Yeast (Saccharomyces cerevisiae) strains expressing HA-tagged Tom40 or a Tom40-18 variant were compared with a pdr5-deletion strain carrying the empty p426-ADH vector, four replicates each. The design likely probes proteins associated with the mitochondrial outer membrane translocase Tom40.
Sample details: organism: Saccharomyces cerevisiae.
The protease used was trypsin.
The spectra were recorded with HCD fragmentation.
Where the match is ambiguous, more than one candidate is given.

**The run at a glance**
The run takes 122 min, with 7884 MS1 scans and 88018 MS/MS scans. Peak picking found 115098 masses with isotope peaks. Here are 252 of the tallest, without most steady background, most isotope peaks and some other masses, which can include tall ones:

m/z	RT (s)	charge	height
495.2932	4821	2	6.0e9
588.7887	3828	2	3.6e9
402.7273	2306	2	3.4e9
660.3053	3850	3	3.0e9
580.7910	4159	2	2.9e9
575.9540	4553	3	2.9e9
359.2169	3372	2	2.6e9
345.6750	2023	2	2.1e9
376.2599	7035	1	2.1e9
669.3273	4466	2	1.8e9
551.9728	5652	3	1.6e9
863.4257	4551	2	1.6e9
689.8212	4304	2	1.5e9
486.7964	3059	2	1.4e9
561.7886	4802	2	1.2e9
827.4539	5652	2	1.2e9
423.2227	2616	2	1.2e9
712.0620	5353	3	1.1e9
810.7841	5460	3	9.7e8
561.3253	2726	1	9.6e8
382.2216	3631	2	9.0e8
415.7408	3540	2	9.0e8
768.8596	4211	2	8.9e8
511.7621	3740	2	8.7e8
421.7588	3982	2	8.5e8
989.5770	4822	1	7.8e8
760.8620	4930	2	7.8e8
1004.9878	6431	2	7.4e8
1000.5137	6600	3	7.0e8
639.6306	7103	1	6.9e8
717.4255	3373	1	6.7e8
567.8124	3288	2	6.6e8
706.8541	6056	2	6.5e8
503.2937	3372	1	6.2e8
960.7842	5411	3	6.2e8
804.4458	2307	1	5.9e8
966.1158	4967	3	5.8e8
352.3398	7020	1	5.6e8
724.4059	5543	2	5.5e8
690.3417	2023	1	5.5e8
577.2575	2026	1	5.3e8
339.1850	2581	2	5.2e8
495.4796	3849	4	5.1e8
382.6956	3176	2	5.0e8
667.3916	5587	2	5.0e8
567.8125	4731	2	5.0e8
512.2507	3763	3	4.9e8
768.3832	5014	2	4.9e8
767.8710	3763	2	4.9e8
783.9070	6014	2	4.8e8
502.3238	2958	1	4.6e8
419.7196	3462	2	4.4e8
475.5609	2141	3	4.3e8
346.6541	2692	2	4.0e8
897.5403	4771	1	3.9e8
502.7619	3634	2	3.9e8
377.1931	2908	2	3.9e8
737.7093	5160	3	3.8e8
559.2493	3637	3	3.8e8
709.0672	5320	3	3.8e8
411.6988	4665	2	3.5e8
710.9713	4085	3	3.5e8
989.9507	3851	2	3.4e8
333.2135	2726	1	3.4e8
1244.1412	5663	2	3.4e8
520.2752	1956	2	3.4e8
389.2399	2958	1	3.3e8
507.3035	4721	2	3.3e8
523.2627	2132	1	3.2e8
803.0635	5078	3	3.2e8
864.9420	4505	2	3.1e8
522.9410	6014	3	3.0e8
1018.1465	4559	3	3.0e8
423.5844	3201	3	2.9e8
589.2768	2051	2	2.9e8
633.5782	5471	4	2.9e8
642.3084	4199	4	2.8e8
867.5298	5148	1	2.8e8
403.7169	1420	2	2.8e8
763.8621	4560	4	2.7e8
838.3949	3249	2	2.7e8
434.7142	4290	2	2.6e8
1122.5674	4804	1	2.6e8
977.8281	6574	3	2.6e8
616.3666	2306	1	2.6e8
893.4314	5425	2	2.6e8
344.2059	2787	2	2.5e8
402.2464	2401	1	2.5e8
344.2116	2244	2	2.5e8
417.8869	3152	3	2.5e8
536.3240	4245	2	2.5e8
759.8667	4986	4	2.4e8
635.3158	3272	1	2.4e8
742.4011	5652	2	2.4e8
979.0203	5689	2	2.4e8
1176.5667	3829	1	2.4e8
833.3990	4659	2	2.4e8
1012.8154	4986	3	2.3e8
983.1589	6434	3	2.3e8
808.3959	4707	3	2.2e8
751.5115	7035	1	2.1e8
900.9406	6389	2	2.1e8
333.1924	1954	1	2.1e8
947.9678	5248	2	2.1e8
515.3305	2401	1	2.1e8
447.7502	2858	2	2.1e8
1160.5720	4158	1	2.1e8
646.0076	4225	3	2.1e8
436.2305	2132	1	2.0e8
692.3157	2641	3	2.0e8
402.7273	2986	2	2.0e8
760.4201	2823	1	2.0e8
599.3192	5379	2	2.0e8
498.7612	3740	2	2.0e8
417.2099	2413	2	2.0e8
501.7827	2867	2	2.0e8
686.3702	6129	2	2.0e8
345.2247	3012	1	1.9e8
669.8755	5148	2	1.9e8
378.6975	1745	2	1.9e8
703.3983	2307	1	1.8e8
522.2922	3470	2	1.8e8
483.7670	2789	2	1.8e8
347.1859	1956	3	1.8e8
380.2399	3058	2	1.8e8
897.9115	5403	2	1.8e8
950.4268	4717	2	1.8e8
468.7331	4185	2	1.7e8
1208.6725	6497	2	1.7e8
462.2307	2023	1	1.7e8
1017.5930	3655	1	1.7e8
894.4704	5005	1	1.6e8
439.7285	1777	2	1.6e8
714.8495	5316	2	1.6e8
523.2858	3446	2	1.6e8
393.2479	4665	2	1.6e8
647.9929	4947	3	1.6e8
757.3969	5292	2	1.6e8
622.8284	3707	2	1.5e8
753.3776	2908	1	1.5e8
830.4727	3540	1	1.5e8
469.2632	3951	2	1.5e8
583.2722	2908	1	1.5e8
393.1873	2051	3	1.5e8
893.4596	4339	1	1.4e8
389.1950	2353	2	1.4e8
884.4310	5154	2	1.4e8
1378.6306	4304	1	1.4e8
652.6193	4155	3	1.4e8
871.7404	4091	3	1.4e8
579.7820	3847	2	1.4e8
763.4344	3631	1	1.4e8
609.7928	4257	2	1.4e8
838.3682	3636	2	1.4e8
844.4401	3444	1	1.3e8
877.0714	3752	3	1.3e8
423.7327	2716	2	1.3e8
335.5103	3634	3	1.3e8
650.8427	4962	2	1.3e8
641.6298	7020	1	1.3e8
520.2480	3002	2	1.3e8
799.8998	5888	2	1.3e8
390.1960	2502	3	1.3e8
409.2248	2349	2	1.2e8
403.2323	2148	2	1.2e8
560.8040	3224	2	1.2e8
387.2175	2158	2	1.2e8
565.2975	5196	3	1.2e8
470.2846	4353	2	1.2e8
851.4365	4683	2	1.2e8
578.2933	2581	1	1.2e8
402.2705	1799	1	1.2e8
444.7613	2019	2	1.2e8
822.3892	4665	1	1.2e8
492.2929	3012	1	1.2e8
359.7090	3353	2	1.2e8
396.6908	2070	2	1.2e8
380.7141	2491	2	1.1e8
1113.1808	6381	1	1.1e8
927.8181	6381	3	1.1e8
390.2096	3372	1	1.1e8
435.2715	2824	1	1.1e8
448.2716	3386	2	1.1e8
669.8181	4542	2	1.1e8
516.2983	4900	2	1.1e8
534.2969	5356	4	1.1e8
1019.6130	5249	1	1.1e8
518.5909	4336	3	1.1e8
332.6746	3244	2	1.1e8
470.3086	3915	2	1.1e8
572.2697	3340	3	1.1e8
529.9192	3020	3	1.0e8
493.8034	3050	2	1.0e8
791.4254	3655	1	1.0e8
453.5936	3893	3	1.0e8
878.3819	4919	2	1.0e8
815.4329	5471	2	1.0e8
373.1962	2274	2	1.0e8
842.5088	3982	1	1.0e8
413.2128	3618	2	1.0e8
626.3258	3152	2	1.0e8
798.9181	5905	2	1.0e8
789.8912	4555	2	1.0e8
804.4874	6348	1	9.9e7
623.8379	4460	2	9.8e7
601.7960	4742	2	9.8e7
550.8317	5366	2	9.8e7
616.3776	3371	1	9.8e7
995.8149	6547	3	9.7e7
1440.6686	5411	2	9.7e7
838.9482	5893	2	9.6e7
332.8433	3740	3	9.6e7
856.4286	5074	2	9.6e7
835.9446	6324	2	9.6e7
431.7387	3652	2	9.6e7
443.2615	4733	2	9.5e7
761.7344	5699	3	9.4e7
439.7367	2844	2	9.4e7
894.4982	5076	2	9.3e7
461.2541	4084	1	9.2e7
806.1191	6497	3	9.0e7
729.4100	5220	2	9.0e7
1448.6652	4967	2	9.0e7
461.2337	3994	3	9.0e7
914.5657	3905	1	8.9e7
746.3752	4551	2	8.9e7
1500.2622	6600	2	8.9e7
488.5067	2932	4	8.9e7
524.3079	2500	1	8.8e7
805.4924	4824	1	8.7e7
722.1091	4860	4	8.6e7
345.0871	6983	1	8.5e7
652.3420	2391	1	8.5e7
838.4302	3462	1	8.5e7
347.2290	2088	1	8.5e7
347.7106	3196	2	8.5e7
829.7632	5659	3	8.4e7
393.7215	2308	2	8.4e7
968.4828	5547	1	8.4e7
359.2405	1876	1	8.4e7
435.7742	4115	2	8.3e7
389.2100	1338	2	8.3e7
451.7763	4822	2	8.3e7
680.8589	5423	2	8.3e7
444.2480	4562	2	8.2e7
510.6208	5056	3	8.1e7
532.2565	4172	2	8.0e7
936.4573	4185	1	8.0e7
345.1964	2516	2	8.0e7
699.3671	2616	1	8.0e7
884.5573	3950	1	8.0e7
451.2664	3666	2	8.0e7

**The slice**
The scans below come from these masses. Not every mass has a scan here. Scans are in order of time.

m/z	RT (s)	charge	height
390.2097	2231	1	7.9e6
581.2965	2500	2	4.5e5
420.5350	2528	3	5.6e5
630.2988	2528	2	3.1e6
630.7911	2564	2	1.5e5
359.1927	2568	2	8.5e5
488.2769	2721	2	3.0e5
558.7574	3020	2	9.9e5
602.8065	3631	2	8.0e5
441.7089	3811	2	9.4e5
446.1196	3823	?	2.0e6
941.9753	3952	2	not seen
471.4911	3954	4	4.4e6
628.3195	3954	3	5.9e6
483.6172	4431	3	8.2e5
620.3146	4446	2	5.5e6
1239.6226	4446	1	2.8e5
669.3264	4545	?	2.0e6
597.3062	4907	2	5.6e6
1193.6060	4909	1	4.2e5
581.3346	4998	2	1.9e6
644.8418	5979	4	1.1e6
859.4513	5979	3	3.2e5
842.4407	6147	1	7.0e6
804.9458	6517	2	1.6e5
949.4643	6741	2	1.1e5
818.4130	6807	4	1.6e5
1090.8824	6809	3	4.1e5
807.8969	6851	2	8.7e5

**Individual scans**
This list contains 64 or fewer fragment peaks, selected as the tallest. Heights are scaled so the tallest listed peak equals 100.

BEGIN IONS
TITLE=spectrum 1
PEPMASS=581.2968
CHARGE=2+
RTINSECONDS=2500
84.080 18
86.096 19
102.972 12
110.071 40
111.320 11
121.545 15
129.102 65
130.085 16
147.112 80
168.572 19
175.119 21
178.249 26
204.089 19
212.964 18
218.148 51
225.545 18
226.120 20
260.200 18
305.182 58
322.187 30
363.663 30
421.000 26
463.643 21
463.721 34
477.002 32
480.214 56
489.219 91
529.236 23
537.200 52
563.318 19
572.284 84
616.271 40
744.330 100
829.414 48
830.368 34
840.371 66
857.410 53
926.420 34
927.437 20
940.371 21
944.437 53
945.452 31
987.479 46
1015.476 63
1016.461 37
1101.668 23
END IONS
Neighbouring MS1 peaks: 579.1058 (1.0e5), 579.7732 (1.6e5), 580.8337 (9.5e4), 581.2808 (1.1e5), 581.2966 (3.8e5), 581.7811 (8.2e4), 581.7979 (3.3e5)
Possible sequences:
  RGDEASQLSAK (prob. 99%)
Identified fragments: y1 (147.11) | y2 (218.15) | y3 (305.18) | b5 (529.24) | b6 (616.27) | b7 (744.33) | b8 (857.41) | b9 (944.44) | b10 (1015.48) | y1-H2O (129.10) | y1-NH3 (130.09) | y10-H2O (987.48) | b7-H2O²⁺ (363.66) | b8-NH3 (840.37) | b9-H2O (926.42) | b9-H2O²⁺ (463.72) | a8 (829.41) | prec-H2O²⁺ (572.28) | imm K-NH3 (84.08) | imm L/I (86.10)

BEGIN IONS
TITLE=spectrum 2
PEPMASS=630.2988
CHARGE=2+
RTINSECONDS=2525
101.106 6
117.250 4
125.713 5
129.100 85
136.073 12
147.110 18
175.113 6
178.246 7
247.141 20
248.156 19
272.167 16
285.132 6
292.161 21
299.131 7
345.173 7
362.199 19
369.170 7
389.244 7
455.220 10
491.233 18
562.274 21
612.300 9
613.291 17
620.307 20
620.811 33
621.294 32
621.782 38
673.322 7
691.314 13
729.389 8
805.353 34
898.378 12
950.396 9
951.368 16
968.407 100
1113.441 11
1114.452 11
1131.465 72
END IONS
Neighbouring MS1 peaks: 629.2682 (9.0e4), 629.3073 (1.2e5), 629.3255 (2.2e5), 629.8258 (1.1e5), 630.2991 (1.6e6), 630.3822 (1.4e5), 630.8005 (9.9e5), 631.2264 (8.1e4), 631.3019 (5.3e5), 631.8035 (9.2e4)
Possible sequences:
  KYYNEAENTK (prob. 99%)
Identified fragments: y1 (147.11) | y2 (248.16) | y3 (362.20) | y4 (491.23) | y5 (562.27) | y6 (691.31) | y7 (805.35) | y8 (968.41) | y9 (1131.47) | b2 (292.16) | b3 (455.22) | b7 (898.38) | y1-H2O (129.10) | y3-NH3 (345.17) | y8-H2O (950.40) | y9-NH3 (1114.45) | a1 (101.11) | imm Y (136.07)

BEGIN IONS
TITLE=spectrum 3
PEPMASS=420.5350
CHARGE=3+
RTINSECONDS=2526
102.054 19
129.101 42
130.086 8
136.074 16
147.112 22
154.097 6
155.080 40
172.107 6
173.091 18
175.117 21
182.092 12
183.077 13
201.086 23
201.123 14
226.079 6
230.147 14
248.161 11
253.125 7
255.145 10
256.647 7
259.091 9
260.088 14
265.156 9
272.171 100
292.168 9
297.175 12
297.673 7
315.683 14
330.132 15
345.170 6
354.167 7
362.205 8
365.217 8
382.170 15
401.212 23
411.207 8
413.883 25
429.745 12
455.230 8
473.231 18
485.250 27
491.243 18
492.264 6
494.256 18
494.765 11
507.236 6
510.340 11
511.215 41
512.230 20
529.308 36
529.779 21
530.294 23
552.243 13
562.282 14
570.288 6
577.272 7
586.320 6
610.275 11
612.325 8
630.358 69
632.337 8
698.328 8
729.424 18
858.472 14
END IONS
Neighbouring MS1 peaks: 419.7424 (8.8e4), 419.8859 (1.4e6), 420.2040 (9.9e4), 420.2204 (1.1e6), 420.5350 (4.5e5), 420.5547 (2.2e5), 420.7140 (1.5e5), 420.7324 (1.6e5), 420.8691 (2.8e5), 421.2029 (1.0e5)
Same neutral mass as scan 2, at another charge and at about the same time. The peaks in common include scan 2's b2, b3, y1, y2, y3, y4 and y5.
Possible sequences:
  KYYNEAENTK (prob. 99%)
Identified fragments: y1 (147.11) | y2 (248.16) | y3 (362.21) | y4 (491.24) | y5 (562.28) | b2 (292.17) | b3 (455.23) | b5 (698.33) | y1-H2O (129.10) | y1-NH3 (130.09) | y2-H2O (230.15) | y3-NH3²⁺ (173.09) | y4-H2O (473.23) | b4-NH3 (552.24) | imm E (102.05) | imm Y (136.07)
Probable second peptide in the scan: QAAEEVTKEPR/3 at m/z 419.89, with y2 (272.17) | y3 (401.21) | y4 (529.31) | y5 (630.36) | y6 (729.42) | y7 (858.47)

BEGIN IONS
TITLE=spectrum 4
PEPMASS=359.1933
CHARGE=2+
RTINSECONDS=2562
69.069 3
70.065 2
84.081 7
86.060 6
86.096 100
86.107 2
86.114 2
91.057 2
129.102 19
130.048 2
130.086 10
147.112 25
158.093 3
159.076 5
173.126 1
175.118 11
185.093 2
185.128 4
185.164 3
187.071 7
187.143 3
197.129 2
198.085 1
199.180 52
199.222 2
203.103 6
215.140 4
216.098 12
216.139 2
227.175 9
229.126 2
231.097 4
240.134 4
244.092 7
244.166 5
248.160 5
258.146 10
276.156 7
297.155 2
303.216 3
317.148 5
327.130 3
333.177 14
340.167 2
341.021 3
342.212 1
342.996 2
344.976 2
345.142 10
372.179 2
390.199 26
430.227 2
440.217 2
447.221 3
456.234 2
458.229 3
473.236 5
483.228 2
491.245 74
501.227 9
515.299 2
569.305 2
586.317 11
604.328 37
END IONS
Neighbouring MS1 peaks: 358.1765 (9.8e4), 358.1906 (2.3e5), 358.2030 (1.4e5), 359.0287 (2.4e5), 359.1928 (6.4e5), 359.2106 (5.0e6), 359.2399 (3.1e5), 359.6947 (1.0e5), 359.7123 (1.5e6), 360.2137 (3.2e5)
Possible sequences: no confident match

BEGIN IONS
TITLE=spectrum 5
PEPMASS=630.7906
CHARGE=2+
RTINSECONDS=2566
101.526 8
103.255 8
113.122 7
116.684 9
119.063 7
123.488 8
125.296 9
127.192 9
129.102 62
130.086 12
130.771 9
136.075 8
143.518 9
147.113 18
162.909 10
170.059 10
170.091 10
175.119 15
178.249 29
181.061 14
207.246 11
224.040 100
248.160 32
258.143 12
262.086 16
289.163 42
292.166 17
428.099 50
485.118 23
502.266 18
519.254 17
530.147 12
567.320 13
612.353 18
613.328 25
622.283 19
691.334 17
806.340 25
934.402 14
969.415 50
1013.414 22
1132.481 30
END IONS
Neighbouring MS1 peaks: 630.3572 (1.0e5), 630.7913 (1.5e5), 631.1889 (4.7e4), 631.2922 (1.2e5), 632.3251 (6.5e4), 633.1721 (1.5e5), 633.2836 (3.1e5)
Against scan 3, this peptide measures about 0.98 Da heavier. Shared peaks include that scan's b2, y1 and y2.
Possible sequences:
  KYYN[Deamidated]EAENTK (prob. 80%)
  KYYNEAEN[Deamidated]TK (prob. 15%)
These differ only in where the modification sits.
Identified fragments under the best match: y1 (147.11) | y2 (248.16) | y6 (691.33) | y7 (806.34) | y8 (969.42) | y9 (1132.48) | b2 (292.17) | b8 (1013.41) | y1-H2O (129.10) | y1-NH3 (130.09) | prec-NH3²⁺ (622.28) | imm Y (136.08)

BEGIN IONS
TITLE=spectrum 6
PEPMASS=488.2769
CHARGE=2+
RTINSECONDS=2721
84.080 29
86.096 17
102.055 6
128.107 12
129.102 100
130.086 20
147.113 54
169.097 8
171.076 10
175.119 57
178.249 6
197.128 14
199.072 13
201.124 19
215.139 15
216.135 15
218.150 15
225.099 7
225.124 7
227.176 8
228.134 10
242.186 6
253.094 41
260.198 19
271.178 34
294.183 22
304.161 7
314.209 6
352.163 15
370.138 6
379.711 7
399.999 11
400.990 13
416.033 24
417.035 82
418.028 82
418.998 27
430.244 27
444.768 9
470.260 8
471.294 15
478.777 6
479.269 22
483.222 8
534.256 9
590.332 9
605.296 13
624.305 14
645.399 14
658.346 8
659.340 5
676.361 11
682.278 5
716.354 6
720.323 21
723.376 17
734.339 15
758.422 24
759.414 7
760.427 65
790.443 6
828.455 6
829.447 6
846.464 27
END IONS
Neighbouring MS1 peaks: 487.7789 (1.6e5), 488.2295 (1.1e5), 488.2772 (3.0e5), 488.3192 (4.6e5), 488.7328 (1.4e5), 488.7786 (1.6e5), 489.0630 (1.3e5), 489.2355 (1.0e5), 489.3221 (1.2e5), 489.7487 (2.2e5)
Possible sequences:
  SKDANSIIK (prob. 98%)
Identified fragments: y1 (147.11) | y2 (260.20) | y6 (645.40) | y7 (760.43) | y8²⁺ (444.77) | b2 (216.14) | b7 (716.35) | b8 (829.45) | y1-H2O (129.10) | y1-NH3 (130.09) | y2-H2O (242.19) | prec-H2O²⁺ (479.27) | internal SII (314.21) | imm K-NH3 (84.08) | imm L/I (86.10)

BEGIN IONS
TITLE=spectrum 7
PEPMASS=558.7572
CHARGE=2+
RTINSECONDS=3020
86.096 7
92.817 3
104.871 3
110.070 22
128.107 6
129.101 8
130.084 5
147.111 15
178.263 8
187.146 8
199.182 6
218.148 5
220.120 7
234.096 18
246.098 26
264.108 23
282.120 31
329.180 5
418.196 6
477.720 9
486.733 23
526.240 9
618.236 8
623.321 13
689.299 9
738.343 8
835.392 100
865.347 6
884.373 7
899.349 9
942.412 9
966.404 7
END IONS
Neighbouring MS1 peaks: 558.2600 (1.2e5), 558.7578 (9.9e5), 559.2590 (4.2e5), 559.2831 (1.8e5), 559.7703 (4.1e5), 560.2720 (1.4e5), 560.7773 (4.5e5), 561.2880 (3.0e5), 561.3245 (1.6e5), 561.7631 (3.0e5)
Possible sequences:
  GSHPDYNQAK (prob. 99%)
Identified fragments: y1 (147.11) | y2 (218.15) | y5 (623.32) | y6 (738.34) | y7 (835.39) | y7²⁺ (418.20) | y8²⁺ (486.73) | b3 (282.12) | b8 (899.35) | y1-H2O (129.10) | y1-NH3 (130.08) | y3-NH3 (329.18) | y8-H2O²⁺ (477.72) | b3-H2O (264.11) | imm H (110.07)

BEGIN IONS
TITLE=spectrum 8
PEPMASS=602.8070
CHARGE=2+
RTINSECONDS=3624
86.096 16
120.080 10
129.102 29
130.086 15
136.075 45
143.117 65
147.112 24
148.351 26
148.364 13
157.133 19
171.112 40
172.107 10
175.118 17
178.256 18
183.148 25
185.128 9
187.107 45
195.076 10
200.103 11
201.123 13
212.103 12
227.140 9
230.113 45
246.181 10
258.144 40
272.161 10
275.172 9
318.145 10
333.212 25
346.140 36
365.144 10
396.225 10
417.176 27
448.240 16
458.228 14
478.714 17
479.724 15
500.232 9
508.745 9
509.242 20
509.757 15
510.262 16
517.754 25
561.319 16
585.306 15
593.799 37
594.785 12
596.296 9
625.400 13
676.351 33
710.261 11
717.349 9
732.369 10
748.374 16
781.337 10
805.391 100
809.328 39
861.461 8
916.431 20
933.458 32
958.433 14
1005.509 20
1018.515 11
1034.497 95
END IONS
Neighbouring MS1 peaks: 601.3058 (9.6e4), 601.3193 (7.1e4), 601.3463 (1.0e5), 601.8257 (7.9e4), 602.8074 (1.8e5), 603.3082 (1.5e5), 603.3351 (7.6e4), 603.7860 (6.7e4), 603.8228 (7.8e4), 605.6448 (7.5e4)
Possible sequences:
  AVTQEDIDSVK (prob. 99%)
Identified fragments: y1 (147.11) | y2 (246.18) | y3 (333.21) | y4 (448.24) | y5 (561.32) | y6 (676.35) | y7 (805.39) | y8 (933.46) | y9 (1034.50) | y9²⁺ (517.75) | b2 (171.11) | b3 (272.16) | y1-H2O (129.10) | y1-NH3 (130.09) | y8-NH3 (916.43) | y8-H2O²⁺ (458.23) | y9-H2O²⁺ (508.75) | y9-NH3²⁺ (509.24) | a2 (143.12) | prec-H2O²⁺ (593.80) | internal SV (187.11) | internal VT (201.12) | internal TQ-H2O (212.10) | internal TQ (230.11) | imm L/I (86.10)

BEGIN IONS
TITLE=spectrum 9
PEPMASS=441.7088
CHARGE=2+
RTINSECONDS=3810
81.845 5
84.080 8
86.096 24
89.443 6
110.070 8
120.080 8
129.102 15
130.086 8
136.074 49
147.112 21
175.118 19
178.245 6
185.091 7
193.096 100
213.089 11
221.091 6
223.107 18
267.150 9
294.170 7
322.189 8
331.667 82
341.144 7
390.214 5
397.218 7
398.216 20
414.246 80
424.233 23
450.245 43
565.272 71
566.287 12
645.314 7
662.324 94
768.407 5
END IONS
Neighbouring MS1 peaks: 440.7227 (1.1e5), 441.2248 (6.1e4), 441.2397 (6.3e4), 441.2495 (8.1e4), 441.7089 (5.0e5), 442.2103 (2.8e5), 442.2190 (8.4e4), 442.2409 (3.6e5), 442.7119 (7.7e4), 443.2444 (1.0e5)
Possible sequences:
  GYPDQFR (prob. 99%)
Identified fragments: y1 (175.12) | y2 (322.19) | y3 (450.25) | y4 (565.27) | y5 (662.32) | y5²⁺ (331.67) | b2 (221.09) | a2 (193.10) | internal PDQ (341.14) | imm F (120.08) | imm Y (136.07)

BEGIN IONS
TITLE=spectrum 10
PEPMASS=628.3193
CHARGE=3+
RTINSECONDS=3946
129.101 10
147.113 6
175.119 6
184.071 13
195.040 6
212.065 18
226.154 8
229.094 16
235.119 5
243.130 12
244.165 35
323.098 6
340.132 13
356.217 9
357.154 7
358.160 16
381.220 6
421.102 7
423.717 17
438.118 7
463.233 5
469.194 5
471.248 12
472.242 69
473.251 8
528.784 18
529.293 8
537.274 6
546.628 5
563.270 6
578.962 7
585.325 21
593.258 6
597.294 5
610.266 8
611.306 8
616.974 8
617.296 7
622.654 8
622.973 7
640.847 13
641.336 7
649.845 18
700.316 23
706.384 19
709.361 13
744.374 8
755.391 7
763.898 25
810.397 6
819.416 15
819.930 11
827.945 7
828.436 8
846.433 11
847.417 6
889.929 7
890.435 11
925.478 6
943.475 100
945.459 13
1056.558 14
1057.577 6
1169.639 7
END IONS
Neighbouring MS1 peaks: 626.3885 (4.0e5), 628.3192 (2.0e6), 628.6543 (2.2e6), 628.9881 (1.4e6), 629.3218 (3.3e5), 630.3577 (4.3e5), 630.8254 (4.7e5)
Possible sequences:
  NNQDLELLPHEQAHPK (prob. 99%)
Identified fragments: y1 (147.11) | y2 (244.17) | y3 (381.22) | y6 (709.36) | y7 (846.43) | y7²⁺ (423.72) | y8 (943.48) | y8²⁺ (472.24) | y9 (1056.56) | y9²⁺ (528.78) | y10 (1169.64) | y10²⁺ (585.33) | y11²⁺ (649.85) | y12²⁺ (706.38) | y13²⁺ (763.90) | y14²⁺ (827.95) | b2 (229.09) | b3 (357.15) | y1-H2O (129.10) | y2-H2O (226.15) | y8-H2O (925.48) | y8-H2O²⁺ (463.23) | y11-H2O²⁺ (640.85) | y11-NH3²⁺ (641.34) | y13-NH3²⁺ (755.39) | y14-NH3²⁺ (819.42) | b2-NH3 (212.07) | b3-NH3 (340.13) | prec-NH3³⁺ (622.65) | internal PH (235.12) | internal LEL (356.22) | internal DLE (358.16) | internal DLEL (471.25) | internal PHEQAH (700.32)

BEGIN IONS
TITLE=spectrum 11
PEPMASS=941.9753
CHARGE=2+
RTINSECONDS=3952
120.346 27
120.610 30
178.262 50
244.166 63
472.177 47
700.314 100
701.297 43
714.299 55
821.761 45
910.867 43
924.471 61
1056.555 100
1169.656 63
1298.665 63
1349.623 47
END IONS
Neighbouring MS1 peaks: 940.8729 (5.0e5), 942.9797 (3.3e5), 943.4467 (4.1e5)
The same neutral mass as scan 10, in a different charge state and at about the same time. Shared peaks include that scan's y2, y9 and y10.
Possible sequences:
  NNQDLELLPHEQAHPK (prob. 90%)
Identified fragments: y2 (244.17) | y9 (1056.56) | y10 (1169.66) | y11 (1298.67) | b4 (472.18) | b6 (714.30) | internal PHEQAH (700.31)

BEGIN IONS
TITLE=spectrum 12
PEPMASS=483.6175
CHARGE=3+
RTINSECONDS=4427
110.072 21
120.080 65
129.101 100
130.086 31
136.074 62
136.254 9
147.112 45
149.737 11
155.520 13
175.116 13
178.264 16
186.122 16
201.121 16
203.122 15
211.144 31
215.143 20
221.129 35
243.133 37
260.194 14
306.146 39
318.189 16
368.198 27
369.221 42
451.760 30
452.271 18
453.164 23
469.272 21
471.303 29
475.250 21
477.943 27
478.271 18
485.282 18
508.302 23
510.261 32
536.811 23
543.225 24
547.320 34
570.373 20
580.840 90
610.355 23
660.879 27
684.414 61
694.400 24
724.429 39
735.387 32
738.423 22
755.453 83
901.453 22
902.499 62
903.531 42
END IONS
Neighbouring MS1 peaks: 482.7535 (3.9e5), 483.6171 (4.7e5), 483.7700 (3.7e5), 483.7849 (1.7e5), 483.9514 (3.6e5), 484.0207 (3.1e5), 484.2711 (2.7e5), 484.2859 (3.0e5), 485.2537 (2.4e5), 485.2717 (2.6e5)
Possible sequences:
  KTFGLFANVRPAK (prob. 99%)
Identified fragments: y1 (147.11) | y4 (471.30) | y5 (570.37) | y6 (684.41) | y7 (755.45) | y8²⁺ (451.76) | y9²⁺ (508.30) | y10²⁺ (536.81) | y11²⁺ (610.36) | y12²⁺ (660.88) | b5 (547.32) | b6 (694.40) | y1-H2O (129.10) | y1-NH3 (130.09) | y2-NH3 (201.12) | y7-NH3 (738.42) | prec-NH3³⁺ (477.94) | internal TFG (306.15) | imm F (120.08)

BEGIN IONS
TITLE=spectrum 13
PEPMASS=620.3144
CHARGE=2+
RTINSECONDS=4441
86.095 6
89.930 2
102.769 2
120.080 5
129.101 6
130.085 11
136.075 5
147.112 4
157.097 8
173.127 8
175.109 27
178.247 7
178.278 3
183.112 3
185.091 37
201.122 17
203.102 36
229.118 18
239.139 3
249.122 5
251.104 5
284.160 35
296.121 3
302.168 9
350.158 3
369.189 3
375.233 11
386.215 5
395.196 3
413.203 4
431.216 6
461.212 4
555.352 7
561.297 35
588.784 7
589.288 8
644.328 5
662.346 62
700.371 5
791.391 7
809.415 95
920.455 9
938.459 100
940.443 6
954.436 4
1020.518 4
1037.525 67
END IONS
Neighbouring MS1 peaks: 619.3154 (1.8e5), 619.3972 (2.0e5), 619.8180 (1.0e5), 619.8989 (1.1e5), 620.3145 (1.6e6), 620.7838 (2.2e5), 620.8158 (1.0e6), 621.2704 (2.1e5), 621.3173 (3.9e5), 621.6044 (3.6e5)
Possible sequences:
  TTVEFTGESLR (prob. 99%)
Identified fragments: y3 (375.23) | y5 (561.30) | y6 (662.35) | y7 (809.42) | y8 (938.46) | y9 (1037.53) | b2 (203.10) | b3 (302.17) | b4 (431.22) | y6-H2O (644.33) | y7-H2O (791.39) | y8-H2O (920.46) | y8-NH3²⁺ (461.21) | b2-H2O (185.09) | b3-H2O (284.16) | b4-H2O (413.20) | a2 (175.11) | internal TV-CO (173.13) | internal TV-H2O (183.11) | internal TV (201.12) | internal VE (229.12) | internal FT (249.12) | imm L/I (86.10) | imm F (120.08)

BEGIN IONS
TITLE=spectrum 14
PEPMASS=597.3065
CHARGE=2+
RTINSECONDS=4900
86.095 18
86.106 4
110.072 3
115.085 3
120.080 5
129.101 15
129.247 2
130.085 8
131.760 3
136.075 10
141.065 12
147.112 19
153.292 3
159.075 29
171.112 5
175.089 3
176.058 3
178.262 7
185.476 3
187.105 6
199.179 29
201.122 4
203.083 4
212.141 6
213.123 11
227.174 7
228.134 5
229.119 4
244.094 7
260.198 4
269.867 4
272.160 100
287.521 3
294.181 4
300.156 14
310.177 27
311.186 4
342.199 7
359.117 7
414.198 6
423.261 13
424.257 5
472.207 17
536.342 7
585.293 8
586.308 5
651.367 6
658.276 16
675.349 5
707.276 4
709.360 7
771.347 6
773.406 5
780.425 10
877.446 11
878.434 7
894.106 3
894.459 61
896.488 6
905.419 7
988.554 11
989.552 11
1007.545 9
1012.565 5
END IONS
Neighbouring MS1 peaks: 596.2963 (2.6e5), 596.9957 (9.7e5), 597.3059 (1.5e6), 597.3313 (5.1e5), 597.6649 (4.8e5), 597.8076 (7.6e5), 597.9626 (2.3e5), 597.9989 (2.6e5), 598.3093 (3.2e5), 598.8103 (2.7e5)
Possible sequences:
  [Acetyl]-VTGEENVYLK (prob. 85%)
Identified fragments: y1 (147.11) | y2 (260.20) | y3 (423.26) | y7 (894.46) | b3 (300.16) | b7 (771.35) | y1-NH3 (130.09) | y5-NH3²⁺ (310.18) | a3 (272.16) | internal TG-H2O (141.07) | internal TG (159.08) | internal EN (244.09) | internal EENV (472.21) | imm L/I (86.10) | imm Y (136.08)

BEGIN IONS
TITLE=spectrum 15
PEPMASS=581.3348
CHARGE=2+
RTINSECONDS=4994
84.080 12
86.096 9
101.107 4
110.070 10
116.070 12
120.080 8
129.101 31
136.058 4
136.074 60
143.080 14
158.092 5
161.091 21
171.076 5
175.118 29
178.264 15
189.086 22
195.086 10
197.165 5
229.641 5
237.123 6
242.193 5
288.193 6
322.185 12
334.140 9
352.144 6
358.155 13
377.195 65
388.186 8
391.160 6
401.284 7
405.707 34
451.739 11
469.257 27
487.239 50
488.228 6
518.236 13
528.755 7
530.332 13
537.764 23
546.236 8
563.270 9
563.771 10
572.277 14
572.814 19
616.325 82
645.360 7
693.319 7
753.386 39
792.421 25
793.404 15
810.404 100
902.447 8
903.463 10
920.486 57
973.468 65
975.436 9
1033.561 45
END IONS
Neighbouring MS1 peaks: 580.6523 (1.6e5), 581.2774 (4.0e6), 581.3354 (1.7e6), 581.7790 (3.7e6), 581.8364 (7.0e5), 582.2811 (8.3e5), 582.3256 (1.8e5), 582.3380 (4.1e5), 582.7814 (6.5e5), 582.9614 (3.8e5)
Possible sequences:
  KLQFDEILR (prob. 99%)
Identified fragments: y1 (175.12) | y3 (401.28) | y4 (530.33) | y5 (645.36) | y6 (792.42) | y7 (920.49) | y8 (1033.56) | y1-NH3 (158.09) | y7-NH3 (903.46) | y7-H2O²⁺ (451.74) | a1 (101.11) | prec-NH3²⁺ (572.81) | internal QFD (391.16) | imm K-NH3 (84.08) | imm L/I (86.10) | imm F (120.08)
Probable second peptide in the scan: STYGHFFFR/2 at m/z 581.28, with b2 (189.09) | y2 (322.19) | y3 (469.26) | y4 (616.33) | y6 (810.40) | y7 (973.47)

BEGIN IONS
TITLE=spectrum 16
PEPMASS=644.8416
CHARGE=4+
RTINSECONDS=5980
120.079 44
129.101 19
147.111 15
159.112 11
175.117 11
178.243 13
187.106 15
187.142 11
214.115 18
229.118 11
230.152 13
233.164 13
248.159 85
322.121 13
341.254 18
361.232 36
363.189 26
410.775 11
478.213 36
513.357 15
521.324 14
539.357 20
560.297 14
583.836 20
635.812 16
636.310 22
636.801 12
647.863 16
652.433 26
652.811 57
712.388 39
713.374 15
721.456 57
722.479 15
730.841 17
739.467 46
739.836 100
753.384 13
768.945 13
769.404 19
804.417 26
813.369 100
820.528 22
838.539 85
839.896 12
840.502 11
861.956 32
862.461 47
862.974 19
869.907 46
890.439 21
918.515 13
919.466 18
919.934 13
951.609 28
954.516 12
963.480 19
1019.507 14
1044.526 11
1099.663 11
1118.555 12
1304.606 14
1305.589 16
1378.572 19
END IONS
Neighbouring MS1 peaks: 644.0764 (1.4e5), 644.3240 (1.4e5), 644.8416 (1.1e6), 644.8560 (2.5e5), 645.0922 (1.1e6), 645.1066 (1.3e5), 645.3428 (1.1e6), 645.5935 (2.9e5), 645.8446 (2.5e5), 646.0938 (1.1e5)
Possible sequences:
  KVLPTLSVLFC[+71.0371]GEIDHFKN[+0.9840]DTK (prob. 90%)
Identified fragments: y1 (147.11) | y2 (248.16) | y3 (363.19) | y4 (478.21) | y6 (753.38) | y7 (890.44) | y9 (1118.56) | y11 (1304.61) | y11²⁺ (652.81) | y12²⁺ (739.84) | y13²⁺ (813.37) | y14²⁺ (869.91) | y17²⁺ (1019.51) | b3 (341.25) | b5 (539.36) | b6 (652.43) | b7 (739.47) | b8 (838.54) | b9 (951.61) | y1-H2O (129.10) | y2-H2O (230.15) | y12-H2O²⁺ (730.84) | b7-H2O (721.46) | b7-H2O²⁺ (361.23) | b8-H2O (820.53) | b8-H2O²⁺ (410.78) | internal SV-CO (159.11) | internal SV (187.11) | internal ID (229.12) | internal FC[+71.0371] (322.12) | imm F (120.08)

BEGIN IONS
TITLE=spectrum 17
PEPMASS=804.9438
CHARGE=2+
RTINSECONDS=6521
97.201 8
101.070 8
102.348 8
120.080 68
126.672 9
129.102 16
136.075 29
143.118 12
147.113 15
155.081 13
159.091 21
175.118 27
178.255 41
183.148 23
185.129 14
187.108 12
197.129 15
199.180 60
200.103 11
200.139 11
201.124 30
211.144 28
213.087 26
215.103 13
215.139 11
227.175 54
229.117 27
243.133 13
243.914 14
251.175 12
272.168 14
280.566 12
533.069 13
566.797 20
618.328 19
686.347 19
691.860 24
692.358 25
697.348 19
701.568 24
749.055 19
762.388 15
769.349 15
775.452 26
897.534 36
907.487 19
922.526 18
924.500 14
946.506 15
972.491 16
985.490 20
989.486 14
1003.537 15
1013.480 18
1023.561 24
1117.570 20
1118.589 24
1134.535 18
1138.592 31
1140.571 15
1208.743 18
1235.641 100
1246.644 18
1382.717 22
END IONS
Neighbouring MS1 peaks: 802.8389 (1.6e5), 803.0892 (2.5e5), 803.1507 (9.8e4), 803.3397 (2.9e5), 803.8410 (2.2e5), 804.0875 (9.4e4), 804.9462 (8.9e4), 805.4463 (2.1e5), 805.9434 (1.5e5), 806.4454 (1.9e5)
Possible sequences:
  LIFPDTFSIC[+71.0371]LLR (prob. 90%)
Identified fragments: y1 (175.12) | y6 (775.45) | y7 (922.53) | y8 (1023.56) | y9 (1138.59) | y10 (1235.64) | y10²⁺ (618.33) | y11 (1382.72) | y11²⁺ (691.86) | b2 (227.18) | a2 (199.18) | imm F (120.08) | y11²⁺ 13C (692.36)

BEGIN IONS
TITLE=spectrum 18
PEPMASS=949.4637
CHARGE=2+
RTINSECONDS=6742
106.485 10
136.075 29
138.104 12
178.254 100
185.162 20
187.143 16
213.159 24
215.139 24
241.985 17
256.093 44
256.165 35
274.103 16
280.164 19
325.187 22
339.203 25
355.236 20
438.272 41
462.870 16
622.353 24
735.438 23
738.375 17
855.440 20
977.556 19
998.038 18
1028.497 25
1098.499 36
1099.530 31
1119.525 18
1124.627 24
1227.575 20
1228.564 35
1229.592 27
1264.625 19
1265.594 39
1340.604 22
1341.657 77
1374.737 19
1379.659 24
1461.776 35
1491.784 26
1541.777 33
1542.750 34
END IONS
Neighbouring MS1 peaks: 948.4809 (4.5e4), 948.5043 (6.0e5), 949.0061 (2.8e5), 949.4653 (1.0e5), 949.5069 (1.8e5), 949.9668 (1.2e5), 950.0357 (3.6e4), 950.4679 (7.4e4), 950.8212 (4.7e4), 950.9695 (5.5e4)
Possible sequences:
  DSAYSSYFELLNTFLK (prob. 90%)
Identified fragments: y5 (622.35) | y6 (735.44) | y8 (977.56) | y9 (1124.63) | y11 (1374.74) | y12 (1461.78) | b3 (274.10) | b3-H2O (256.09) | imm Y (136.08)

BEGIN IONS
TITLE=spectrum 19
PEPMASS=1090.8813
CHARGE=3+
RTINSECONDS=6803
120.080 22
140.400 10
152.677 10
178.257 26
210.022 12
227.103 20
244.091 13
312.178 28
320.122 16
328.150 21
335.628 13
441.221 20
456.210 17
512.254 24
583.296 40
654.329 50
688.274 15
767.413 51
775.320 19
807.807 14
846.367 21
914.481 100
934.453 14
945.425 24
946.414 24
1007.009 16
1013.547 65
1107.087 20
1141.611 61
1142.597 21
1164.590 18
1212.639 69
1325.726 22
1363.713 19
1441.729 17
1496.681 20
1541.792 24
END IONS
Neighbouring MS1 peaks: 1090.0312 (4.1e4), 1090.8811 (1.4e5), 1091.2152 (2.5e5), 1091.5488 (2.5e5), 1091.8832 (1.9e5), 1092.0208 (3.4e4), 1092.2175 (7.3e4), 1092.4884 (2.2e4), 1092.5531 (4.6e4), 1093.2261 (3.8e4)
Possible sequences:
  FGDPETQAVLSLLDDQTDLAQVFLAAAEHR (prob. 99%)
Identified fragments: y2 (312.18) | y3 (441.22) | y4 (512.25) | y5 (583.30) | y6 (654.33) | y7 (767.41) | y8 (914.48) | y9 (1013.55) | y10 (1141.61) | y11 (1212.64) | y12 (1325.73) | y14 (1541.79) | y18²⁺ (1007.01) | b3 (320.12) | b7 (775.32) | b8 (846.37) | b9 (945.43) | internal PE (227.10) | internal DQ (244.09) | internal PET (328.15) | internal PETQ (456.21) | imm F (120.08)

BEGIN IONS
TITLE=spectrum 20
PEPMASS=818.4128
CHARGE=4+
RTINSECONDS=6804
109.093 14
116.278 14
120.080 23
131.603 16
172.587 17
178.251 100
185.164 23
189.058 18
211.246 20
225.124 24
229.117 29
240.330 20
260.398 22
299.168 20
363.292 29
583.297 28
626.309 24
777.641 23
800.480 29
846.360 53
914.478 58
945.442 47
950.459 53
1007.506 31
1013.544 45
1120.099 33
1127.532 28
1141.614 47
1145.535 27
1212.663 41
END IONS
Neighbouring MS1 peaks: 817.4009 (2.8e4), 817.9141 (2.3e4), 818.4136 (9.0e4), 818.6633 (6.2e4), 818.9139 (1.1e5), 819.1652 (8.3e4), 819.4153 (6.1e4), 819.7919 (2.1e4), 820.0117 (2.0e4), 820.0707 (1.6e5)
The same neutral mass as scan 19, in a different charge state and at about the same time. Recurring here: that scan's b8, b9, y5, y8, y9, y10 and y11.
Possible sequences:
  FGDPETQAVLSLLDDQTDLAQVFLAAAEHR (prob. 90%)
Identified fragments: y5 (583.30) | y8 (914.48) | y9 (1013.54) | y10 (1141.61) | y11 (1212.66) | y17²⁺ (950.46) | b8 (846.36) | b9 (945.44) | b11 (1145.54) | b11-H2O (1127.53) | internal LD (229.12) | internal QAV (299.17) | internal PETQAV (626.31) | imm F (120.08)

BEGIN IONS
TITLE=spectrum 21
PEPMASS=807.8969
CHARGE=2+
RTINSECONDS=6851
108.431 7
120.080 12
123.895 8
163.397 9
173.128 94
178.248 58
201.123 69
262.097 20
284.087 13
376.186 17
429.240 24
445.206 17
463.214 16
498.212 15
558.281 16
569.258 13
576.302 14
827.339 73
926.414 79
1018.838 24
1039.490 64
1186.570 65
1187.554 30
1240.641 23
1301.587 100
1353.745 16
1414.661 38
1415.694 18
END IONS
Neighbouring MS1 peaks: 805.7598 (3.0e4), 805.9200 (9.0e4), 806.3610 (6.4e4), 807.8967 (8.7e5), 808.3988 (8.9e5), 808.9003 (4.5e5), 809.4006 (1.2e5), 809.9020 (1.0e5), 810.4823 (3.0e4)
Possible sequences:
  SLIDFLVEEATLNE with a sodium ion in place of a proton (+21.982 Da) (unlocalised) (prob. 90%)
Identified fragments: y2 (284.09) | y4 (498.21) | y5 (569.26) | y7 (827.34) | y8 (926.41) | y9 (1039.49) | y10 (1186.57) | y11 (1301.59) | y12 (1414.66) | b2 (201.12) | b4 (429.24) | b5 (576.30) | b5-H2O (558.28) | a2 (173.13) | internal IDF (376.19) | imm F (120.08)

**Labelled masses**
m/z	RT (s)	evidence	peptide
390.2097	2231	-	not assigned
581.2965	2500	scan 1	RGDEASQLSAK
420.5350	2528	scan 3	KYYNEAENTK
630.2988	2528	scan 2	KYYNEAENTK
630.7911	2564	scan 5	KYYN[Deamidated]EAENTK (site uncertain)
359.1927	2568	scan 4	not assigned
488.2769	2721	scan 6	SKDANSIIK
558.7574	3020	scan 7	GSHPDYNQAK
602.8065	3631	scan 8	AVTQEDIDSVK
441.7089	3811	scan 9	GYPDQFR
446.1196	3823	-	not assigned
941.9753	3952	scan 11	NNQDLELLPHEQAHPK
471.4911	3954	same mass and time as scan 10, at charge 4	NNQDLELLPHEQAHPK
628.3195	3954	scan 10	NNQDLELLPHEQAHPK
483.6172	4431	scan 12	KTFGLFANVRPAK
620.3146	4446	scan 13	TTVEFTGESLR
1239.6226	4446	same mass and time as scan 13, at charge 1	TTVEFTGESLR
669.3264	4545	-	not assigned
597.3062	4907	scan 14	[Acetyl]-VTGEENVYLK
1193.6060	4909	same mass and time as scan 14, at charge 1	[Acetyl]-VTGEENVYLK
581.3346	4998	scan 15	KLQFDEILR
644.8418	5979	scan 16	KVLPTLSVLFC[+71.0371]GEIDHFKN[+0.9840]DTK
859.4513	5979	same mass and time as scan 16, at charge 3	KVLPTLSVLFC[+71.0371]GEIDHFKN[+0.9840]DTK
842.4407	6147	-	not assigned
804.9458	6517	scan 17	LIFPDTFSIC[+71.0371]LLR
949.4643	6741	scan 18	DSAYSSYFELLNTFLK
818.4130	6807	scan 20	FGDPETQAVLSLLDDQTDLAQVFLAAAEHR
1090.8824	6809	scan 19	FGDPETQAVLSLLDDQTDLAQVFLAAAEHR
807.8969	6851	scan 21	SLIDFLVEEATLNE and a sodium ion in place of a proton (+21.982 Da), position not fixed by the fragments